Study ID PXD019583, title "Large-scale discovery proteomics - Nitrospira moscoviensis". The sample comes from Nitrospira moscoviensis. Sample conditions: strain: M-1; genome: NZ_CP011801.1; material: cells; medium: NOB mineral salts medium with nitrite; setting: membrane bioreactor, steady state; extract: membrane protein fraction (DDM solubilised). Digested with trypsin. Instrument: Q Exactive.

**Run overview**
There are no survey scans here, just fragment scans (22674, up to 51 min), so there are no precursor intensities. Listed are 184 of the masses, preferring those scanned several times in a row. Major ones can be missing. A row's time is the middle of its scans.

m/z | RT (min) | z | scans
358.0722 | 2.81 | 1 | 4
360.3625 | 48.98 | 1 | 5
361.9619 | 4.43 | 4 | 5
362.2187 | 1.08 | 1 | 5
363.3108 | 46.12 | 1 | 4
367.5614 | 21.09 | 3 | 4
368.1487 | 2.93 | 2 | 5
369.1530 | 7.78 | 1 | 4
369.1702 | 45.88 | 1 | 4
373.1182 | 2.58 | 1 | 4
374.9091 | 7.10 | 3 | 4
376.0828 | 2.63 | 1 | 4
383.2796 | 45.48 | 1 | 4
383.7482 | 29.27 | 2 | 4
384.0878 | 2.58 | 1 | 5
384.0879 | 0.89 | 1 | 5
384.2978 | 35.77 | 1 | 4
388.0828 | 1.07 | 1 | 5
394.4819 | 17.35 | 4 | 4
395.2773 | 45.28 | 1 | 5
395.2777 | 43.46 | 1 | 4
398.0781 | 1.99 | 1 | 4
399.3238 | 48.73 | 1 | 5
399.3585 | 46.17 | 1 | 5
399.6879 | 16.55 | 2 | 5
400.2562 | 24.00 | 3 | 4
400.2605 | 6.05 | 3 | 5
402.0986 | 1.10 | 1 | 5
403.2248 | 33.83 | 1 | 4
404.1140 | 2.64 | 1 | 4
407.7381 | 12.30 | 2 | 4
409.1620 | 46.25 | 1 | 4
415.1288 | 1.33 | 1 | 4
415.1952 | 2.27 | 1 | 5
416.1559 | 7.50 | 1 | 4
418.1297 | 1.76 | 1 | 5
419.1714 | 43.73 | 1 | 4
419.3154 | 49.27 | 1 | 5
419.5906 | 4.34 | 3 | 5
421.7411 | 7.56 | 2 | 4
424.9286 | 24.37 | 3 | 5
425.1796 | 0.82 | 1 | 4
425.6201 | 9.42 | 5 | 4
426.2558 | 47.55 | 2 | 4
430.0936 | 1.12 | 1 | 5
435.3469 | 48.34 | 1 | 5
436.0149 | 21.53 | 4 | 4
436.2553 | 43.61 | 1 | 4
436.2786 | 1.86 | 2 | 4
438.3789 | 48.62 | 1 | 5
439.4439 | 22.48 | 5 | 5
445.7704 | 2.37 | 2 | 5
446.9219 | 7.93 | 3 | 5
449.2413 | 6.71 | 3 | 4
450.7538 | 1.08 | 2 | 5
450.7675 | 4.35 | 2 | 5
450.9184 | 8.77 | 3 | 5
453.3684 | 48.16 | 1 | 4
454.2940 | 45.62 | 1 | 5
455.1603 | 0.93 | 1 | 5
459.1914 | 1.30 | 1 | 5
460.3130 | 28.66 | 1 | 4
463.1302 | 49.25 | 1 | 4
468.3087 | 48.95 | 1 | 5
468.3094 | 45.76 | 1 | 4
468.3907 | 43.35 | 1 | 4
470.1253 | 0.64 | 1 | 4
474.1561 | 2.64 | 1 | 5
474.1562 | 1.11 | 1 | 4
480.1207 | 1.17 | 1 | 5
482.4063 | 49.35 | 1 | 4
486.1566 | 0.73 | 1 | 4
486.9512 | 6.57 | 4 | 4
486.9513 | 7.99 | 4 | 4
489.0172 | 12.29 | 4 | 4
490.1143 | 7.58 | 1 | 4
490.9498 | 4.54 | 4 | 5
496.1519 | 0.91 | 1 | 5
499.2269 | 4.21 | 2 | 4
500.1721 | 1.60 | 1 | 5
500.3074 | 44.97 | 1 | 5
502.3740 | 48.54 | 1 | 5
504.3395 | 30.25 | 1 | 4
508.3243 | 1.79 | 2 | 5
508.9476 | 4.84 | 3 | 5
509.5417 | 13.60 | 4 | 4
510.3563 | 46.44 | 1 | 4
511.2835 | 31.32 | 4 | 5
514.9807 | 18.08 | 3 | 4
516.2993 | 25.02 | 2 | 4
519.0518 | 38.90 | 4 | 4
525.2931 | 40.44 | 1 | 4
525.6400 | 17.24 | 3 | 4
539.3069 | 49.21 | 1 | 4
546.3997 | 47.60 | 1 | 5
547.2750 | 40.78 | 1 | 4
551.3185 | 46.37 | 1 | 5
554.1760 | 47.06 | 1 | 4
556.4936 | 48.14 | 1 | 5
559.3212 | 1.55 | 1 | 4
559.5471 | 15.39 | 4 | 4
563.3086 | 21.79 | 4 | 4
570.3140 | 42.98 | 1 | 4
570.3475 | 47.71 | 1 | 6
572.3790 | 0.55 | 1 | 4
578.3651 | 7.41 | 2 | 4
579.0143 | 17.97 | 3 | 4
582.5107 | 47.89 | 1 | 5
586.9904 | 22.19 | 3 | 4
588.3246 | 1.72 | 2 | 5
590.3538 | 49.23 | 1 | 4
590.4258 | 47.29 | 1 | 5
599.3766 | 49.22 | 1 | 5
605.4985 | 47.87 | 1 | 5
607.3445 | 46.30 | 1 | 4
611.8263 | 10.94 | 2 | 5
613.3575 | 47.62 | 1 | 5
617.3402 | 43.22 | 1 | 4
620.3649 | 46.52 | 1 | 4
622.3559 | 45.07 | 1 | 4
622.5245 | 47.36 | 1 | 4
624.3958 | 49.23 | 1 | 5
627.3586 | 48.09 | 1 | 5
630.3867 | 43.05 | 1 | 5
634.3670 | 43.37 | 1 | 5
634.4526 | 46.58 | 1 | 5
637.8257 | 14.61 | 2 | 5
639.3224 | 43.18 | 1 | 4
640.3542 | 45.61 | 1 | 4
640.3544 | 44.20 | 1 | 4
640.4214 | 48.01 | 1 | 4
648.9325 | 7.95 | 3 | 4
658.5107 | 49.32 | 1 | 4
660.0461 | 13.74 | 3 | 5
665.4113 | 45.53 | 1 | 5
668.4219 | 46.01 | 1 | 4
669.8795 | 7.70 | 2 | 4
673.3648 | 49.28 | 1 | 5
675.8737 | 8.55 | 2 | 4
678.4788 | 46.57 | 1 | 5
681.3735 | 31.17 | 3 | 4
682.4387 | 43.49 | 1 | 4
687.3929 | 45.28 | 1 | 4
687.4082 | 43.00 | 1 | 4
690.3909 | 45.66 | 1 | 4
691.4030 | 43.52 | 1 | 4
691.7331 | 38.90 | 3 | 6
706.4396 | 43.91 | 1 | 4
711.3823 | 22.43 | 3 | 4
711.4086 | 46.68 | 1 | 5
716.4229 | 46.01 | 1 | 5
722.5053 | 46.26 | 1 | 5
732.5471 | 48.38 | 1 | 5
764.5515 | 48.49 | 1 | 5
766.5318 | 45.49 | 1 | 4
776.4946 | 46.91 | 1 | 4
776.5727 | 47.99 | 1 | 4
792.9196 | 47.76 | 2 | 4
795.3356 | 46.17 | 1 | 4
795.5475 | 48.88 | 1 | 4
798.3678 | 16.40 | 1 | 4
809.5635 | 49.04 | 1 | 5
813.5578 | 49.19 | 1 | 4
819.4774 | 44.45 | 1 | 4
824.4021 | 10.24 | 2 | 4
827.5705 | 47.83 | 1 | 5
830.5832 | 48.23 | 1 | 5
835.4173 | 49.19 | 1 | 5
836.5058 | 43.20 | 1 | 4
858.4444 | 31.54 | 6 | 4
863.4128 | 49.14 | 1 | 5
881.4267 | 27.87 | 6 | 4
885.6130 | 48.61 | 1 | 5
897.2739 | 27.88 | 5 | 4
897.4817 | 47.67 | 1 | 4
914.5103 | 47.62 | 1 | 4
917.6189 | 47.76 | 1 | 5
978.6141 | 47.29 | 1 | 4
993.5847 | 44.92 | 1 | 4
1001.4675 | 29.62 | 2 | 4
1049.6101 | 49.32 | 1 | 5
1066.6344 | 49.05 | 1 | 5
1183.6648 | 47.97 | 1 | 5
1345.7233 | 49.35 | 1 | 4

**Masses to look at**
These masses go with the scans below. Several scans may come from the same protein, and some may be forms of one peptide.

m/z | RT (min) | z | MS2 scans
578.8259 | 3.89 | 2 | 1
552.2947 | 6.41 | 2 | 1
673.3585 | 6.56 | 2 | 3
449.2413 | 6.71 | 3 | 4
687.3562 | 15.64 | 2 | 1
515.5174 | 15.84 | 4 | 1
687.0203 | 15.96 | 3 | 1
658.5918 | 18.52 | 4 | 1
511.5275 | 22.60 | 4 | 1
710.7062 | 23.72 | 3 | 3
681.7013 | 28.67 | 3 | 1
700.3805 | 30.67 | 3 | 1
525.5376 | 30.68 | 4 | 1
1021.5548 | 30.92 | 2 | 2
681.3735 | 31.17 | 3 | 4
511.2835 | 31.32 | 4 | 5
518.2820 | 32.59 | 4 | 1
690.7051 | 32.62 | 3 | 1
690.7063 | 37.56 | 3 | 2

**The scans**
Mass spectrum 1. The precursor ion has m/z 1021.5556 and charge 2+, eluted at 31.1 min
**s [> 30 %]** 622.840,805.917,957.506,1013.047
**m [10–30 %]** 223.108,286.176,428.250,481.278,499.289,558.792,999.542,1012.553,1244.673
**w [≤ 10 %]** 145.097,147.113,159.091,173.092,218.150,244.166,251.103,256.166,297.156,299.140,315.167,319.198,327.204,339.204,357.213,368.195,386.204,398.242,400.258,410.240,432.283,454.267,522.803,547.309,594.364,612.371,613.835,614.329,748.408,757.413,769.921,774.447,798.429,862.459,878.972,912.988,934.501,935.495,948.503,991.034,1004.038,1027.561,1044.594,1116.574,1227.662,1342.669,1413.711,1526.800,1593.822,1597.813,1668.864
Fragment matches: y11^2+ = 622.840 | precursor-NH3^2+ = 1013.047 | b16^2+ = 805.917 | precursor-H2O^2+ = 1012.553 | b6 = 499.289 | b3 = 286.176 | y11 = 1244.673 | b5 = 428.250 | b6-H2O = 481.278 | y4 = 432.283 | b4 = 357.213 | y13-NH3 = 1413.711 | b2 = 173.092 | b19^2+ = 948.503 | b5-H2O = 410.240 | y11-NH3^2+ = 614.329 | b7 = 612.371 | y9 = 1044.594 | b15^2+ = 748.408 | y12-NH3 = 1342.669 | y14-NH3 = 1526.800 | y1 = 147.113 | b9 = 798.429 | b18^2+ = 912.988 | y5 = 547.309 | a5 = 400.258 | int. AIAA = 327.204 | int. AIA = 256.166 | y2 = 218.150 | y11-H2O^2+ = 613.835 | y9-NH3 = 1027.561 | b17^2+ = 862.459 | y7 = 774.447 | b7-H2O = 594.364 | a2 = 145.097 | y16-NH3 = 1668.864 | b4-H2O = 339.204 | y3 = 319.198 | y17^2+ = 878.972
Putative peptide: TAIAAALADAENRARDLTAK
How sure: 99%
Competing matches: n/a

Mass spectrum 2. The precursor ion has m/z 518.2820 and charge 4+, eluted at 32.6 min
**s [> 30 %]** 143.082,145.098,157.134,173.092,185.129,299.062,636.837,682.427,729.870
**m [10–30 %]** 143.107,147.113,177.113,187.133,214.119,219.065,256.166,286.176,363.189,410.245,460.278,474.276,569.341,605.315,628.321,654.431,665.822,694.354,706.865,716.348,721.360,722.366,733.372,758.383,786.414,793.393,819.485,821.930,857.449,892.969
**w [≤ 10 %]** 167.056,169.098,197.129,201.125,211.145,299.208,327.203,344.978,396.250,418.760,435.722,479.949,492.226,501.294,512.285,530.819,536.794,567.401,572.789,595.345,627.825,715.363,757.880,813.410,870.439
Compared with scan 1, the neutral mass is about 28.00 Da heavier. Shared peaks include that scan's b2, b3 and y1. Shifted by that mass, divided by the ion's charge: that scan's y4 to 460.278, y11^2+ to 636.837, y17^2+ to 892.969.
Fragment matches: a2 = 145.098 | b2 = 173.092 | y13^2+ = 729.870 | y11^2+ = 636.837 | y1 = 147.113 | y14^2+ = 786.414 | int. AAA = 214.119 | y16^2+ = 857.449 | y15^2+ = 821.930 | int. AIA = 256.166 | y17^2+ = 892.969 | y12^2+ = 694.354 | y4 = 460.278 | b5-H2O = 410.245 | y11-NH3^2+ = 628.321 | b3 = 286.176 | y13-NH3^2+ = 721.360 | int. AIAA = 327.203 | y9^2+ = 536.794 | y15-NH3^2+ = 813.410 | y2-NH3 = 201.125
Putative peptide: TAIAAALADAENRARDLT[Formyl]AK
How sure: 85%
Competing matches: n/a

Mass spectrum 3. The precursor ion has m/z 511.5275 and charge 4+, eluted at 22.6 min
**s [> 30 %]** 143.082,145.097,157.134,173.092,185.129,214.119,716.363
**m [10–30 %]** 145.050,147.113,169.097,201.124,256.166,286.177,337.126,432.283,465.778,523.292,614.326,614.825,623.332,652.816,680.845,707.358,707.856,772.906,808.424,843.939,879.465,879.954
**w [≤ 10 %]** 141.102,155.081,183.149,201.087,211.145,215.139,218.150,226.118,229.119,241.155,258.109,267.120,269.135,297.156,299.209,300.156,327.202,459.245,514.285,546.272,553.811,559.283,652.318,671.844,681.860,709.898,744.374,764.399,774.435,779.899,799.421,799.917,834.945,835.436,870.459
Against scan 1, the neutral mass is about 0.98 Da heavier. Shared peaks include that scan's b2, b3, y1, y2 and y4. Moved by the same mass, divided by the ion's charge: that scan's y11^2+ to 623.332, y17^2+ to 879.465.
Fragment matches: a2 = 145.097 | b2 = 173.092 | int. AI-CO = 157.134 | int. AI = 185.129 | y13^2+ = 716.363 | int. AA = 143.082 | int. AAA = 214.119 | y11^2+ = 623.332 | y14^2+ = 772.906 | y9^2+ = 523.292 | y15^2+ = 808.424 | int. AIA = 256.166 | y2-NH3 = 201.124 | y1 = 147.113 | y8^2+ = 465.778 | y13-NH3^2+ = 707.856 | y16^2+ = 843.939 | y12^2+ = 680.845 | b3 = 286.177 | y4 = 432.283 | y11-H2O^2+ M+1 = 614.825 | y13-H2O^2+ = 707.358 | y17^2+ = 879.465 | y11-H2O^2+ = 614.326 | y9-H2O^2+ = 514.285 | y16-NH3^2+ = 835.436 | int. AIAA = 327.202 | y15-NH3^2+ = 799.917 | int. LAD = 300.156 | y2 = 218.150 | int. AE = 201.087 | y12-H2O^2+ = 671.844 | int. DL = 229.119 | b2-H2O = 155.081 | y14-NH3^2+ = 764.399 | y17-H2O^2+ = 870.459 | int. ADA = 258.109 | y15-H2O^2+ = 799.421 | y16-H2O^2+ = 834.945 | int. LT = 215.139
Putative peptide: TAIAAALADAEN[Deamidated]RARDLTAK
How sure: 98%
Competing matches: n/a

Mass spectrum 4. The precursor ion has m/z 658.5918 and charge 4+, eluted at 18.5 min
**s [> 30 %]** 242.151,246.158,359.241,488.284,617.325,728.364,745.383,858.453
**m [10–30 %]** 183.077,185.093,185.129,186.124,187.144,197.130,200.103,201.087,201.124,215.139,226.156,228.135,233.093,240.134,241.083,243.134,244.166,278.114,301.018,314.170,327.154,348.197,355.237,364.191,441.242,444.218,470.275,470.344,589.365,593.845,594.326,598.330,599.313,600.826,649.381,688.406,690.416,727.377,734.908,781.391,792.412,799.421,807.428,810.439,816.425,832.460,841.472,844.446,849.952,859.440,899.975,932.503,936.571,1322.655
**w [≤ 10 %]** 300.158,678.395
Fragment matches: y5 = 617.325 | y4 = 488.284 | y6 = 745.383 | b3 = 242.151 | y3 = 359.241 | y2 = 246.158 | y6-NH3 = 728.364 | int. EI-CO = 215.139 | y6-H2O^2+ = 364.191 | y7 = 816.425 | int. EI = 243.134 | int. AQ = 200.103 | int. AL = 185.129 | b15^2+ = 807.428 | y5-H2O = 599.313 | y6-H2O = 727.377 | b6-NH3 = 594.326 | int. EIA = 314.170 | b4 = 355.237 | y4-H2O = 470.275 | y5-H2O^2+ = 300.158
Putative peptide: VAALQQDKQRLM[Oxidation]GGTTTAQEEIAR
How sure: 90%
Competing matches: n/a

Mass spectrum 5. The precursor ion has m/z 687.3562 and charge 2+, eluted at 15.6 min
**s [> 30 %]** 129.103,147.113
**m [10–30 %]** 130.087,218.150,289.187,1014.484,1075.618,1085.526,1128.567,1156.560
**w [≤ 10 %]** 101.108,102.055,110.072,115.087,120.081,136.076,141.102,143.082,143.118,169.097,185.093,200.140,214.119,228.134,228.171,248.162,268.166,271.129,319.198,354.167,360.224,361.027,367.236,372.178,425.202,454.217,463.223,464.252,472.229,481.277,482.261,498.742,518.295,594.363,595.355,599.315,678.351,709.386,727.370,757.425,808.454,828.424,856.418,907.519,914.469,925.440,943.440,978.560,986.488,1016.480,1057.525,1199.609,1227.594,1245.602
Fragment matches: y1-H2O = 129.103 | y1 = 147.113 | y2 = 218.150 | y1-NH3 = 130.087 | b11 = 1156.560 | b10 = 1085.526 | b9 = 1014.484 | y3 = 289.187 | a11 = 1128.567 | a12 = 1199.609 | b12 = 1227.594 | y2-H2O = 200.140 | a10 = 1057.525 | b8-H2O^2+ = 463.223 | b7 = 856.418 | b9-H2O^2+ = 498.742 | imm E = 102.055 | b8 = 943.440 | b8-H2O = 925.440 | b2 = 271.129 | y4 = 360.224 | a9 = 986.488 | b5 = 599.315 | imm K = 101.108 | b3-H2O = 354.167 | int. AA = 143.082 | b8^2+ = 472.229 | int. AAA = 214.119 | b6 = 727.370 | b3 = 372.178 | b4-H2O = 425.202 | a7 = 828.424 | int. AA-CO = 115.087 | precursor-H2O^2+ = 678.351 | y9-NH3 = 914.469 | y6 = 518.295
Putative peptide: [Formyl]-LETARQESAAAAK
How sure: 90%
Competing matches: n/a

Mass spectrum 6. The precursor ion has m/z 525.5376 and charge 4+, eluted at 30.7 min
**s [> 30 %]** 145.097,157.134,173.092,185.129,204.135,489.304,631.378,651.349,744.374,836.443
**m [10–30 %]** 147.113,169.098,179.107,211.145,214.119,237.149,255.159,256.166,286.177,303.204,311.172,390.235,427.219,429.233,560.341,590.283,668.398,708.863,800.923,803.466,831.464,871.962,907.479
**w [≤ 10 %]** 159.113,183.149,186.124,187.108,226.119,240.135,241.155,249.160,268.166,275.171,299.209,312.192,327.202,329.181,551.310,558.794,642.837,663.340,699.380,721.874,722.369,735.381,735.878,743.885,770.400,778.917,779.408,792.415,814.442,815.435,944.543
Fragment matches: none
Putative peptide: no peptide assigned

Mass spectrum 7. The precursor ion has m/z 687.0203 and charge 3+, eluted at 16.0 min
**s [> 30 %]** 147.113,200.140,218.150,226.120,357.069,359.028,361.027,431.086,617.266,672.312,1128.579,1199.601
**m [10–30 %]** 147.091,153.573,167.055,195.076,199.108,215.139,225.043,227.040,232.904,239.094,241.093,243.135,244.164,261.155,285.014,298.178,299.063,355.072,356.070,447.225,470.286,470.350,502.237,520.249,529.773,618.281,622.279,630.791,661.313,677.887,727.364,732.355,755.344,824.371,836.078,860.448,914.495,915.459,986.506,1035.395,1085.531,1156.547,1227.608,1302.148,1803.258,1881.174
Fragment matches: y1 = 147.113 | b12 = 1199.601 | y14-NH3^2+ = 672.312 | b11 = 1128.579 | y7 = 732.355 | y8 = 860.448 | b2 = 243.135 | b9 = 986.506 | a2 = 215.139 | b8 = 915.459 | y6 = 661.313 | y4 = 447.225 | y2 = 261.155
Putative peptide: LETARQESAAAAKAVDDANK
How sure: 99%
Competing matches: n/a

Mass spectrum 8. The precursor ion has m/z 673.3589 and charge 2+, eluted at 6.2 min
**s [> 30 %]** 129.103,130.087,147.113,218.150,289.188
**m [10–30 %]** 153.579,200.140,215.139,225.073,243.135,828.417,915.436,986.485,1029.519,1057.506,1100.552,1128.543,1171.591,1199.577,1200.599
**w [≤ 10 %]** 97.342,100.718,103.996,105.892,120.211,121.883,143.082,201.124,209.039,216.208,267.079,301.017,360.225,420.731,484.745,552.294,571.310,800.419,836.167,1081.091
Compared with scan 5, the neutral mass is about 27.99 Da lighter. Shared peaks include scan 5's y1, y2, y3 and y4. Moved by the same mass: scan 5's b2 to 243.135, b5 to 571.310, b7 to 828.417, b8 to 915.436, b9 to 986.485.
Fragment matches: y1-H2O = 129.103 | y1 = 147.113 | y1-NH3 = 130.087 | y2 = 218.150 | y3 = 289.188 | b11 = 1128.543 | b2 = 243.135 | a2 = 215.139 | b9 = 986.485 | y2-H2O = 200.140 | b7 = 828.417 | b8 = 915.436 | y11^2+ = 552.294 | int. AA = 143.082 | y2-NH3 = 201.124 | b5 = 571.310 | y4 = 360.225 | b9-H2O^2+ = 484.745
Putative peptide: LETARQESAAAAK
How sure: 99%
Competing matches: n/a

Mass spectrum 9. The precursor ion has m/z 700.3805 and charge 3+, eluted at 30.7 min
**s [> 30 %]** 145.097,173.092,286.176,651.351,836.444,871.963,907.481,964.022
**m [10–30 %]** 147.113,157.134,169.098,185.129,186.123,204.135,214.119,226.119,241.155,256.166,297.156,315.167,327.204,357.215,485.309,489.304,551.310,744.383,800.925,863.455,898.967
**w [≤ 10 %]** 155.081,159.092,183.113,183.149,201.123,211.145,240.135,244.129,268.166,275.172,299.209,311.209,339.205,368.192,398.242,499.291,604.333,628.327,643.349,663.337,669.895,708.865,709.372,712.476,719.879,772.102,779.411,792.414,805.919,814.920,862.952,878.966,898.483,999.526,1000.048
Fragment matches: none
Putative peptide: unassigned

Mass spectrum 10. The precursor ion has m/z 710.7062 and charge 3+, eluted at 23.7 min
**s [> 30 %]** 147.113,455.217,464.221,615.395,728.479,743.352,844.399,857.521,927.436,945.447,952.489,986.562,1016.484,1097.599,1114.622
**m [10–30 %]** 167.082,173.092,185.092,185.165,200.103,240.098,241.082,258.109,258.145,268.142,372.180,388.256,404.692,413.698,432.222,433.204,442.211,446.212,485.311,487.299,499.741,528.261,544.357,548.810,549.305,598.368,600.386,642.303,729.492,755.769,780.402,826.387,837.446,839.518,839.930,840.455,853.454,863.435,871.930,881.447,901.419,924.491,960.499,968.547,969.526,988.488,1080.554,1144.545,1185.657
Fragment matches: y8 = 986.562 | y7 = 857.521 | y5 = 615.395 | y6 = 728.479 | b10 = 1016.484 | b9 = 945.447 | b9-H2O^2+ = 464.221 | y9 = 1114.622 | b9-H2O = 927.436 | y9-NH3 = 1097.599 | b8 = 844.399 | b10-CH4SO = 952.489 | y1 = 147.113 | b7 = 743.352 | int. AQ = 200.103 | y4 = 544.357 | b6 = 642.303 | y10 = 1185.657 | b8-H2O = 826.387 | b9-CH4SO = 881.447 | a10 = 988.488 | b8-H2O^2+ = 413.698 | y8-H2O = 968.547 | b10-H2O^2+ = 499.741 | int. QE = 258.109 | y9-NH3^2+ = 549.305 | b7^2+ = 372.180 | int. TA = 173.092 | y5-NH3 = 598.368 | b8-CH4SO = 780.402 | y2-NH3 = 258.145 | y9-H2O^2+ = 548.810 | b11 = 1144.545 | b16^2+ = 871.930 | y7-H2O = 839.518 | b2 = 268.142 | b4 = 528.261 | y3 = 388.256 | int. QE-H2O = 240.098
Putative peptide: [Gln->pyro-Glu]-QRLM[Oxidation]GGTTTAQEEIARLQK
How sure: 99%
Competing matches: n/a

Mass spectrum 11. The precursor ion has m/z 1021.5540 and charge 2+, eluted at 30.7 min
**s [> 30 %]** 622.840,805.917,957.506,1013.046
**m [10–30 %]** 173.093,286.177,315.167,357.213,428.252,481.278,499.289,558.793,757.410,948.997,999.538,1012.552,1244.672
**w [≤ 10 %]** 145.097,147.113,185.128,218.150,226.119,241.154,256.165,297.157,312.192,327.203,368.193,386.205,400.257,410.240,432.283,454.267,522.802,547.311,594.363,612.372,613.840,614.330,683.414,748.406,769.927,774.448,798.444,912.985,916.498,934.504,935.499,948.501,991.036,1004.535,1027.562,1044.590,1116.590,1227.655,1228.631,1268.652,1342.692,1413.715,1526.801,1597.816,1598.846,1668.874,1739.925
The same precursor as scan 1 and at about the same time. Recurring here: that scan's y1, y2, y4, y5, y7, y9, y11 and y11^2+.
Fragment matches: y11^2+ = 622.840 | precursor-NH3^2+ = 1013.046 | b16^2+ = 805.917 | precursor-H2O^2+ = 1012.552 | b3 = 286.177 | b6 = 499.289 | b2 = 173.093 | b6-H2O = 481.278 | y11 = 1244.672 | b5 = 428.252 | b19^2+ M+1 = 948.997 | b4 = 357.213 | y4 = 432.283 | y13-NH3 = 1413.715 | y11-NH3^2+ = 614.330 | y11-NH3 = 1227.655 | y9 = 1044.590 | b9 = 798.444 | b19^2+ = 948.501 | b7 = 612.372 | b15^2+ = 748.406 | y7 = 774.448 | b5-H2O = 410.240 | y14-NH3 = 1526.801 | y2 = 218.150 | b8 = 683.414 | y5 = 547.311 | b13 = 1268.652 | y9-NH3 = 1027.562 | y11-H2O^2+ = 613.840 | a5 = 400.257 | int. AIA = 256.165 | int. AIAA = 327.203 | y16-NH3 = 1668.874 | y1 = 147.113 | a2 = 145.097 | int. AI = 185.128 | b7-H2O = 594.363 | b18^2+ = 912.985
Putative peptide: TAIAAALADAENRARDLTAK
How sure: 99%
Competing matches: n/a

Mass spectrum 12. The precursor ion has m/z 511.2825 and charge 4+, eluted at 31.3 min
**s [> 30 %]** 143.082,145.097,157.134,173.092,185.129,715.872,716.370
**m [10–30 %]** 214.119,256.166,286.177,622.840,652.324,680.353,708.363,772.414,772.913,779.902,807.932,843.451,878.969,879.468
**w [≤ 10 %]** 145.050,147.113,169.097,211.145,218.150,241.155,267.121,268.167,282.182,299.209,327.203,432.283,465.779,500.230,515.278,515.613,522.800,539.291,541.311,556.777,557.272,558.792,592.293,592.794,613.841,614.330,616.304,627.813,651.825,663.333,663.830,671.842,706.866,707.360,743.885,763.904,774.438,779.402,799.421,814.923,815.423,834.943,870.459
The same neutral mass as scan 1, in a different charge state and at about the same time. Shared peaks include scan 1's b2, b3, y1, y2, y4, y11^2+ and y17^2+.
Fragment matches: a2 = 145.097 | b2 = 173.092 | int. AI-CO = 157.134 | int. AI = 185.129 | y13^2+ M+1 = 716.370 | y13^2+ = 715.872 | int. AA = 143.082 | y14^2+ M+1 = 772.913 | y11^2+ = 622.840 | y15^2+ = 807.932 | y16^2+ = 843.451 | int. AAA = 214.119 | y14^2+ = 772.414 | y17^2+ M+1 = 879.468 | int. AIA = 256.166 | y17^2+ = 878.969 | y12^2+ = 680.353 | b3 = 286.177 | y4 = 432.283 | y13-NH3^2+ = 707.360 | y1 = 147.113 | y9^2+ = 522.800 | y14-NH3^2+ = 763.904 | int. AIAA = 327.203 | y15-NH3^2+ = 799.421 | y11-NH3^2+ = 614.330 | y2 = 218.150 | y12-NH3^2+ = 671.842 | y14^3+ M+1 = 515.613 | y16-NH3^2+ = 834.943 | y14^3+ = 515.278 | y8^2+ = 465.779 | b3-H2O = 268.167 | y13-H2O^2+ = 706.866 | y11-H2O^2+ = 613.841 | y17-NH3^2+ = 870.459
Putative peptide: TAIAAALADAENRARDLTAK
How sure: 99%
Competing matches: n/a

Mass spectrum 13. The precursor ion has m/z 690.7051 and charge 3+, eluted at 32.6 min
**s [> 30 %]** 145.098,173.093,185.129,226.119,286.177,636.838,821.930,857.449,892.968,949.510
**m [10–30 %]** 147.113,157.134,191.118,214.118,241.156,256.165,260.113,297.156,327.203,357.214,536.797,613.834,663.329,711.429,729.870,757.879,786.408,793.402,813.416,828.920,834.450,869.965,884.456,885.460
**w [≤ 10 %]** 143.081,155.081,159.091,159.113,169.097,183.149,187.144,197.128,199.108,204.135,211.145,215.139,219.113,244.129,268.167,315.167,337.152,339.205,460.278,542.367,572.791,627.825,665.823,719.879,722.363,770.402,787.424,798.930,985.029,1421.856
The same neutral mass as scan 2, in a different charge state and at about the same time. The peaks in common include that scan's y4, y9^2+, y11^2+, y13^2+, y14^2+, y15^2+, y16^2+ and y17^2+.
Fragment matches: b2 = 173.093 | y17^2+ = 892.968 | a2 = 145.098 | y16^2+ = 857.449 | y11^2+ = 636.838 | b3 = 286.177 | y15^2+ = 821.930 | y18^2+ = 949.510 | int. AI = 185.129 | int. AI-CO = 157.134 | y14^2+ = 786.408 | int. AIA = 256.165 | y1 = 147.113 | y13^2+ = 729.870 | y17-NH3^2+ = 884.456 | int. AAA = 214.118 | y9^2+ = 536.797 | int. AIAA = 327.203 | b4 = 357.214 | y15-NH3^2+ = 813.416 | b4-H2O = 339.205 | b2-H2O = 155.081 | y4 = 460.278 | y19^2+ = 985.029 | int. AA = 143.081 | b3-H2O = 268.167
Putative peptide: TAIAAALADAENRARDLT[Formyl]AK
How sure: 85%
Competing matches: n/a

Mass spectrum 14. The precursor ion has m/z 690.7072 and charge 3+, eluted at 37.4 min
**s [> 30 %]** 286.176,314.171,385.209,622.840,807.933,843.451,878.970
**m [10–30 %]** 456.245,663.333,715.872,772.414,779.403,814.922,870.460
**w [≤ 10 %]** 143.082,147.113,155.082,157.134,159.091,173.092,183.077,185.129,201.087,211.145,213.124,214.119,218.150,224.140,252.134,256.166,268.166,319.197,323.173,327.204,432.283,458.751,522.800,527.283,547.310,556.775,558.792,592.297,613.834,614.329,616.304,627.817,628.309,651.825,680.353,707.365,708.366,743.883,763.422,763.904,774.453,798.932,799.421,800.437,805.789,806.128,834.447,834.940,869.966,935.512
Against scan 12, the neutral mass is about 28.00 Da heavier. The peaks in common include scan 12's y9^2+, y11^2+, y12^2+, y13^2+, y14^2+, y15^2+, y16^2+ and y17^2+. Moved by the same mass: that scan's b2 to 201.087, b3 to 314.171.
Fragment matches: y17^2+ = 878.970 | b3 = 314.171 | y16^2+ = 843.451 | b4 = 385.209 | y15^2+ = 807.933 | y11^2+ = 622.840 | a3 = 286.176 | y14^2+ = 772.414 | b5 = 456.245 | y17-NH3^2+ = 870.460 | y13^2+ = 715.872 | y4 = 432.283 | y16-NH3^2+ = 834.940 | int. AI = 185.129 | y17-H2O^2+ = 869.966 | y18^2+ = 935.512 | int. AI-CO = 157.134 | y9^2+ = 522.800 | b2 = 201.087 | y15-NH3^2+ = 799.421 | y11-NH3^2+ = 614.329 | int. AAA = 214.119 | b2-H2O = 183.077 | int. AIA = 256.166 | y1 = 147.113 | y12^2+ = 680.353 | y2 = 218.150 | b6 = 527.283 | int. AA = 143.082 | int. AIAA = 327.204 | y16-H2O^2+ = 834.447 | y14-NH3^2+ = 763.904 | a2 = 173.092 | y3 = 319.197 | y5 = 547.310 | y13-NH3^2+ = 707.365 | y7 = 774.453 | y15-H2O^2+ = 798.932 | y11-H2O^2+ = 613.834
Putative peptide: [Formyl]-TAIAAALADAENRARDLTAK
How sure: 90%
Competing matches: n/a

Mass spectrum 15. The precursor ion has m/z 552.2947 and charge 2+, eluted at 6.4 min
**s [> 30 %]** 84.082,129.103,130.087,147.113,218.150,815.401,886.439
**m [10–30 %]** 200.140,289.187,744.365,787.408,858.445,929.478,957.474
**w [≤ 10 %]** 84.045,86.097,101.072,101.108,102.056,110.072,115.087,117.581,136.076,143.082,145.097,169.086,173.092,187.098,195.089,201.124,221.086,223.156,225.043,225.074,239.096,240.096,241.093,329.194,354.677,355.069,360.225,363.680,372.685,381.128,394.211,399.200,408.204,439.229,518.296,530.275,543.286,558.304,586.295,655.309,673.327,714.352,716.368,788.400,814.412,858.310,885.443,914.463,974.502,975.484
Compared with scan 8, the neutral mass is about 242.13 Da lighter. The peaks in common include scan 8's y1, y2, y3 and y4. Moved by the same mass: that scan's b7 to 586.295 (b5 here), b9 to 744.365 (b7 here).
Fragment matches: y1 = 147.113 | y1-H2O = 129.103 | imm K-NH3 = 84.082 | y1-NH3 = 130.087 | y2 = 218.150 | b9 = 886.439 | b8 = 815.401 | a9 = 858.445 | a10 = 929.478 | b10 = 957.474 | b7 = 744.365 | y3 = 289.187 | y2-H2O = 200.140 | a8 = 787.408 | b8^2+ = 408.204 | int. AA = 143.082 | y4 = 360.225 | b2 = 173.092 | b7^2+ = 372.685 | a2 = 145.097 | b7-H2O^2+ = 363.680 | b3 = 329.194 | int. AA-CO = 115.087 | a7 = 716.368 | b5 = 586.295 | imm K = 101.108 | y2-NH3 = 201.124 | b6 = 673.327 | b8-H2O^2+ = 399.200 | imm Q = 101.072 | y6 = 518.296 | precursor-H2O^2+ = 543.286 | imm E-H2O = 84.045 | imm E = 102.056 | y9-NH3 = 914.463
Putative peptide: TARQESAAAAK
How sure: 99%
Competing matches: n/a

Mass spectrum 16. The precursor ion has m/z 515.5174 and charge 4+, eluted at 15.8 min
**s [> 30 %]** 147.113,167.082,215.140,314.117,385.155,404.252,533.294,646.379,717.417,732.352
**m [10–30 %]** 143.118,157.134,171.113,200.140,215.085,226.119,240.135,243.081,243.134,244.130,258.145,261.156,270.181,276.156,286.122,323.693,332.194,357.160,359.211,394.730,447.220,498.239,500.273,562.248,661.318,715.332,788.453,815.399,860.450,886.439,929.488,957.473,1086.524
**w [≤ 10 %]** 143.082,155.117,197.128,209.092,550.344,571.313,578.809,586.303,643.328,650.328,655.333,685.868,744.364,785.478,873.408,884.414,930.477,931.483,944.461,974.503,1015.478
Same neutral mass as scan 7, at another charge and at about the same time. Shared peaks include scan 7's b2, y1, y2, y4, y6, y7 and y8.
Fragment matches: a2 = 215.140 | y1 = 147.113 | y7 = 732.352 | b2 = 243.134 | y2 = 261.156 | y6 = 661.318 | y3 = 332.194 | y5 = 562.248 | y8 = 860.450 | y4 = 447.220 | y2-NH3 = 244.130 | y7-NH3 = 715.332 | y9 = 931.483
Putative peptide: LETARQESAAAAKAVDDANK
How sure: 99%
Competing matches: n/a

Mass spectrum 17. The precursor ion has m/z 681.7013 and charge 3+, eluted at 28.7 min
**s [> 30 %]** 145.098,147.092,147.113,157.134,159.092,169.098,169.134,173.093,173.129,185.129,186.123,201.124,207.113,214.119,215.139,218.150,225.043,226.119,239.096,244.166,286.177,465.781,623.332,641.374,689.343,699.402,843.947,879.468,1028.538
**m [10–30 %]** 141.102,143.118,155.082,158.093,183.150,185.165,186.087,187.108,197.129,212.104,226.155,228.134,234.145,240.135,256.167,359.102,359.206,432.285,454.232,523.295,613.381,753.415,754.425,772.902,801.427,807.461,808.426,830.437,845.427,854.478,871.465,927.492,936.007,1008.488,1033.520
Same neutral mass as scan 3, in a different charge state, but 6 min later. Shared peaks include that scan's y4, y8^2+, y9^2+, y11^2+, y14^2+, y15^2+, y16^2+ and y17^2+.
Fragment matches: b2 = 173.093 | a2 = 145.098 | y1 = 147.113 | y17^2+ = 879.468 | y11^2+ = 623.332 | y2-NH3 = 201.124 | y16^2+ = 843.947 | y8^2+ = 465.781 | int. AAA = 214.119 | b3 = 286.177 | y9-NH3 = 1028.538 | y2 = 218.150 | b2-H2O = 155.082 | y18-NH3^2+ = 927.492 | y9^2+ = 523.295 | y18^2+ = 936.007 | int. AIA = 256.167 | y15^2+ = 808.426 | y14^2+ = 772.902 | y4 = 432.285
Putative peptide: TAIAAALADAEN[Deamidated]RARDLTAK
How sure: 95%
Competing matches: n/a

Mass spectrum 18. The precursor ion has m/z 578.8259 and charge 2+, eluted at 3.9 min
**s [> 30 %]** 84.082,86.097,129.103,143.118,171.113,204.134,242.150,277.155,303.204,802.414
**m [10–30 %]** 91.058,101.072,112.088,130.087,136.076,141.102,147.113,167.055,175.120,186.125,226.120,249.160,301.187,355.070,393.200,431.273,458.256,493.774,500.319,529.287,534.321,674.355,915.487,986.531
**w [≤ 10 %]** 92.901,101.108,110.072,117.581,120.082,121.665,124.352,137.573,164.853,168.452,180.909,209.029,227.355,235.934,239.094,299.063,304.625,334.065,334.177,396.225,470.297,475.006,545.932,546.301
Fragment matches: b2 = 171.113 | b3 = 242.150 | imm L/I = 86.097 | a2 = 143.118 | imm K-NH3 = 84.082 | y6 = 802.414 | y5 = 674.355 | y3 = 431.273 | y1 = 175.120 | y7 = 915.487 | y8 = 986.531 | y6-NH3^2+ = 393.200 | imm Q = 101.072 | y8^2+ = 493.774 | y9^2+ = 529.287 | y7^2+ = 458.256 | imm R-NH3 = 112.088 | y4 = 546.301 | imm K = 101.108
Putative peptide: VAALQQDKQR
How sure: 99%
Competing matches: n/a

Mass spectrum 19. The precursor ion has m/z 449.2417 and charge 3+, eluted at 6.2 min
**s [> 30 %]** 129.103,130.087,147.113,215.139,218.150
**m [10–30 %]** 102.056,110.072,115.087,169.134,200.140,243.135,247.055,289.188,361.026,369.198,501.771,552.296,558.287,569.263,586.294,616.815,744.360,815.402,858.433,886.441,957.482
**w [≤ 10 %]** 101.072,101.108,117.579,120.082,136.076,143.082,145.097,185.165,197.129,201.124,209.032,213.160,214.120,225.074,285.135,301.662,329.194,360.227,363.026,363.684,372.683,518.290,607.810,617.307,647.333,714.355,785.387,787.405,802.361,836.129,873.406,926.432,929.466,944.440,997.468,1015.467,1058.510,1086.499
Same neutral mass as scan 8, in a different charge state and at about the same time. The peaks in common include scan 8's b2, y1, y2, y3, y4 and y11^2+.
Fragment matches: y1-H2O = 129.103 | a2 = 215.139 | y1 = 147.113 | y1-NH3 = 130.087 | y2 = 218.150 | b2 = 243.135 | imm E = 102.056 | y11^2+ = 552.296 | y3 = 289.188 | y12^2+ = 616.815 | y10^2+ = 501.771 | y2-H2O = 200.140 | int. AA-CO = 115.087 | imm Q = 101.072 | y4 = 360.227 | int. TAR = 329.194 | y12-H2O^2+ = 607.810 | imm K = 101.108 | int. AA = 143.082 | y6 = 518.290 | int. AAA = 214.120 | y3^2+ = 145.097 | y2-NH3 = 201.124 | y7 = 647.333
Putative peptide: LETARQESAAAAK
How sure: 99%
Competing matches: n/a

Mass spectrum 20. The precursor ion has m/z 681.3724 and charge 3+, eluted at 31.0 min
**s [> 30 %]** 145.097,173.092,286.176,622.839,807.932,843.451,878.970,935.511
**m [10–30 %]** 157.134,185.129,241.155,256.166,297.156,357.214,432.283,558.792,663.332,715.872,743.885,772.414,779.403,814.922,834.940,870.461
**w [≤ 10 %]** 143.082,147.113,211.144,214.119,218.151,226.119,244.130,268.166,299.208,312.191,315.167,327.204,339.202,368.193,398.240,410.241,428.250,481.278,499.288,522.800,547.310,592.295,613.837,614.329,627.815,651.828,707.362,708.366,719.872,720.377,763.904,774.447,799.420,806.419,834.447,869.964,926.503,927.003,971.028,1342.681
The same neutral mass as scan 1, in a different charge state and at about the same time. Shared peaks include that scan's b6, y1, y2, y4, y5, y7, y11^2+ and y17^2+.
Fragment matches: y17^2+ = 878.970 | b2 = 173.092 | a2 = 145.097 | y16^2+ = 843.451 | y11^2+ = 622.839 | y15^2+ = 807.932 | b3 = 286.176 | y18^2+ = 935.511 | int. AI = 185.129 | int. AI-CO = 157.134 | y14^2+ = 772.414 | int. AIA = 256.166 | y13^2+ = 715.872 | y17-NH3^2+ = 870.461 | y4 = 432.283 | y16-NH3^2+ = 834.940 | b4 = 357.214 | int. AIAA = 327.204 | int. AAA = 214.119 | y9^2+ = 522.800 | y17-H2O^2+ = 869.964 | y15-NH3^2+ = 799.420 | y11-NH3^2+ = 614.329 | b3-H2O = 268.166 | y2 = 218.151 | y18-NH3^2+ = 927.003 | b5-H2O = 410.241 | int. AA = 143.082 | y1 = 147.113 | y16-H2O^2+ = 834.447 | y14-NH3^2+ = 763.904 | y5 = 547.310 | b5 = 428.250 | y11-H2O^2+ = 613.837 | b6-H2O = 481.278 | b6 = 499.288 | y19^2+ = 971.028 | b4-H2O = 339.202 | y13-NH3^2+ = 707.362 | y7 = 774.447 | y18-H2O^2+ = 926.503 | y12-NH3 = 1342.681
Putative peptide: TAIAAALADAENRARDLTAK
How sure: 99%
Competing matches: n/a

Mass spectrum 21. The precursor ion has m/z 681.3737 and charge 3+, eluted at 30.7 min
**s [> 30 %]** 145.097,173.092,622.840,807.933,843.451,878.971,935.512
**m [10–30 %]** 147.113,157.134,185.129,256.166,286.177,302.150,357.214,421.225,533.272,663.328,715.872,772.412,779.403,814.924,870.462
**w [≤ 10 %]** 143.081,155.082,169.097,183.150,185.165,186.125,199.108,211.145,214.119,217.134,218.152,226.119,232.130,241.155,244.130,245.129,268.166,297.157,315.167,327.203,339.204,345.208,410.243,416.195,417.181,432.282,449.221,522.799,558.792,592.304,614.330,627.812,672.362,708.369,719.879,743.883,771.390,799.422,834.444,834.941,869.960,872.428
Same neutral mass as scan 12, in a different charge state. The peaks in common include scan 12's y4, y9^2+, y11^2+, y13^2+, y14^2+, y15^2+, y16^2+ and y17^2+.
Fragment matches: y17^2+ = 878.971 | b2 = 173.092 | a2 = 145.097 | y16^2+ = 843.451 | y11^2+ = 622.840 | y18^2+ = 935.512 | y15^2+ = 807.933 | b3 = 286.177 | y14^2+ = 772.412 | int. AI = 185.129 | int. AI-CO = 157.134 | y13^2+ = 715.872 | int. AIA = 256.166 | y1 = 147.113 | y17-NH3^2+ = 870.462 | b4 = 357.214 | int. AAA = 214.119 | y16-NH3^2+ = 834.941 | y4 = 432.282 | b2-H2O = 155.082 | y15-NH3^2+ = 799.422 | int. AIAA = 327.203 | y2 = 218.152 | y11-NH3^2+ = 614.330 | y9^2+ = 522.799 | y16-H2O^2+ = 834.444 | y17-H2O^2+ = 869.960 | b4-H2O = 339.204 | b3-H2O = 268.166 | b5-H2O = 410.243 | int. AA = 143.081
Putative peptide: TAIAAALADAENRARDLTAK
How sure: 99%
Competing matches: n/a

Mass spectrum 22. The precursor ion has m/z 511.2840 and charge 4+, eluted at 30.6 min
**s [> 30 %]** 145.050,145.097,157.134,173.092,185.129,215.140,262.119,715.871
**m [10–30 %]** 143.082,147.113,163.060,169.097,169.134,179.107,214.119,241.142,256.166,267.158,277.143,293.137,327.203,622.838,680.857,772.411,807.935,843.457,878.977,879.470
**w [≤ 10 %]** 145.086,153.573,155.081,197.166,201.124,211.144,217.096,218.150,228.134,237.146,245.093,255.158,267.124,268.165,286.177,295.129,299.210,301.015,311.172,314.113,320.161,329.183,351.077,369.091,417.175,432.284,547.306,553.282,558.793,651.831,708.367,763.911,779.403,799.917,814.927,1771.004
Same precursor as scan 12. Shared peaks include scan 12's y2, y4, y11^2+, y13^2+, y14^2+, y15^2+, y16^2+ and y17^2+.
Fragment matches: a2 = 145.097 | b2 = 173.092 | y13^2+ = 715.871 | int. AAA = 214.119 | int. AIA = 256.166 | y14^2+ = 772.411 | y11^2+ = 622.838 | y16^2+ = 843.457 | y15^2+ = 807.935 | y1 = 147.113 | y17^2+ = 878.977 | int. AIAA = 327.203 | b3 = 286.177 | y2-NH3 = 201.124 | b3-H2O = 268.165 | y4 = 432.284 | y2 = 218.150 | b2-H2O = 155.081 | y14-NH3^2+ = 763.911 | y5 = 547.306
Putative peptide: TAIAAALADAENRARDLTAK
How sure: 99%
Competing matches: n/a

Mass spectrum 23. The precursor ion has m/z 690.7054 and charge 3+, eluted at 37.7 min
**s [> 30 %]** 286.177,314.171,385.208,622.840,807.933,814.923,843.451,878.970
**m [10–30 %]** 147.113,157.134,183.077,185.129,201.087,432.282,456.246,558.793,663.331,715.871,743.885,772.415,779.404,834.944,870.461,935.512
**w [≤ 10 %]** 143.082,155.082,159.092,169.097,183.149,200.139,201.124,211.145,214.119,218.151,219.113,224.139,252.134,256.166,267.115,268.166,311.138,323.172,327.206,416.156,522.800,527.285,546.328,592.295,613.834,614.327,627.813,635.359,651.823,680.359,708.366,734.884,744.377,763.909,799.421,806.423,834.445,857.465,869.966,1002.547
Same precursor as scan 14 and at about the same time. The peaks in common include scan 14's y11^2+, y12^2+, y13^2+, y14^2+, y15^2+, y16^2+, y17^2+ and y18^2+.
Fragment matches: y17^2+ = 878.970 | b3 = 314.171 | y16^2+ = 843.451 | b4 = 385.208 | y11^2+ = 622.840 | y15^2+ = 807.933 | a3 = 286.177 | y14^2+ = 772.415 | y17-NH3^2+ = 870.461 | b5 = 456.246 | y13^2+ = 715.871 | int. AI-CO = 157.134 | b2-H2O = 183.077 | y18^2+ = 935.512 | b2 = 201.087 | y1 = 147.113 | y16-NH3^2+ = 834.944 | y4 = 432.282 | int. AI = 185.129 | y17-H2O^2+ = 869.966 | int. AAA = 214.119 | int. AIA = 256.166 | y11-NH3^2+ = 614.327 | y2 = 218.151 | y9^2+ = 522.800 | y15-NH3^2+ = 799.421 | y16-H2O^2+ = 834.445 | int. AA = 143.082 | y12^2+ = 680.359 | b6 = 527.285 | int. AIAA = 327.206 | y2-NH3 = 201.124 | y11-H2O^2+ = 613.834 | y2-H2O = 200.139
Putative peptide: [Formyl]-TAIAAALADAENRARDLTAK
How sure: 90%
Competing matches: n/a

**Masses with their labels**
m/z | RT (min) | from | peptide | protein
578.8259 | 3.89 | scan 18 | VAALQQDKQR | OmpA-like domain-containing protein (A0A0K2GD97)
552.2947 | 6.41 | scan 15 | TARQESAAAAK | OmpA-like domain-containing protein (A0A0K2GD97)
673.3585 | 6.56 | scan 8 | LETARQESAAAAK | OmpA-like domain-containing protein (A0A0K2GD97)
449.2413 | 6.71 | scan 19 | LETARQESAAAAK | OmpA-like domain-containing protein (A0A0K2GD97)
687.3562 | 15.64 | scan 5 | [Formyl]-LETARQESAAAAK | OmpA-like domain-containing protein (A0A0K2GD97)
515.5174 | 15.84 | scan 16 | LETARQESAAAAKAVDDANK | OmpA-like domain-containing protein (A0A0K2GD97)
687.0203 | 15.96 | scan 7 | LETARQESAAAAKAVDDANK | OmpA-like domain-containing protein (A0A0K2GD97)
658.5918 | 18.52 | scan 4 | VAALQQDKQRLM[Oxidation]GGTTTAQEEIAR | OmpA-like domain-containing protein (A0A0K2GD97)
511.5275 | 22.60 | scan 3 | TAIAAALADAEN[Deamidated]RARDLTAK | OmpA-like domain-containing protein (A0A0K2GD97)
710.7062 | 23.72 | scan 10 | [Gln->pyro-Glu]-QRLM[Oxidation]GGTTTAQEEIARLQK | OmpA-like domain-containing protein (A0A0K2GD97)
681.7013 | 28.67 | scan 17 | TAIAAALADAEN[Deamidated]RARDLTAK | OmpA-like domain-containing protein (A0A0K2GD97)
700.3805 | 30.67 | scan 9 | unknown | -
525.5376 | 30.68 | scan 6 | unknown | -
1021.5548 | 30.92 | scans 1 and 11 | TAIAAALADAENRARDLTAK | OmpA-like domain-containing protein (A0A0K2GD97)
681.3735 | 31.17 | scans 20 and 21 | TAIAAALADAENRARDLTAK | OmpA-like domain-containing protein (A0A0K2GD97)
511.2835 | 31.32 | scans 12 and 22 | TAIAAALADAENRARDLTAK | OmpA-like domain-containing protein (A0A0K2GD97)
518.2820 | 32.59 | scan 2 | TAIAAALADAENRARDLT[Formyl]AK | OmpA-like domain-containing protein (A0A0K2GD97)
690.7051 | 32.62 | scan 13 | TAIAAALADAENRARDLT[Formyl]AK | OmpA-like domain-containing protein (A0A0K2GD97)
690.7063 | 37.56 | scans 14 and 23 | [Formyl]-TAIAAALADAENRARDLTAK | OmpA-like domain-containing protein (A0A0K2GD97)

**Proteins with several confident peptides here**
- Scans 1, 2, 3, 4, 5, 7, 8, 10, 11, 12, 13, 14, 15, 16, 17, 18, 19, 20, 21, 22 and 23: 7 peptides of OmpA-like domain-containing protein (NITMOv2_2507, A0A0K2GD97). These scans cover residues 138-157, 167-186 and 194-220 of its 513 residues.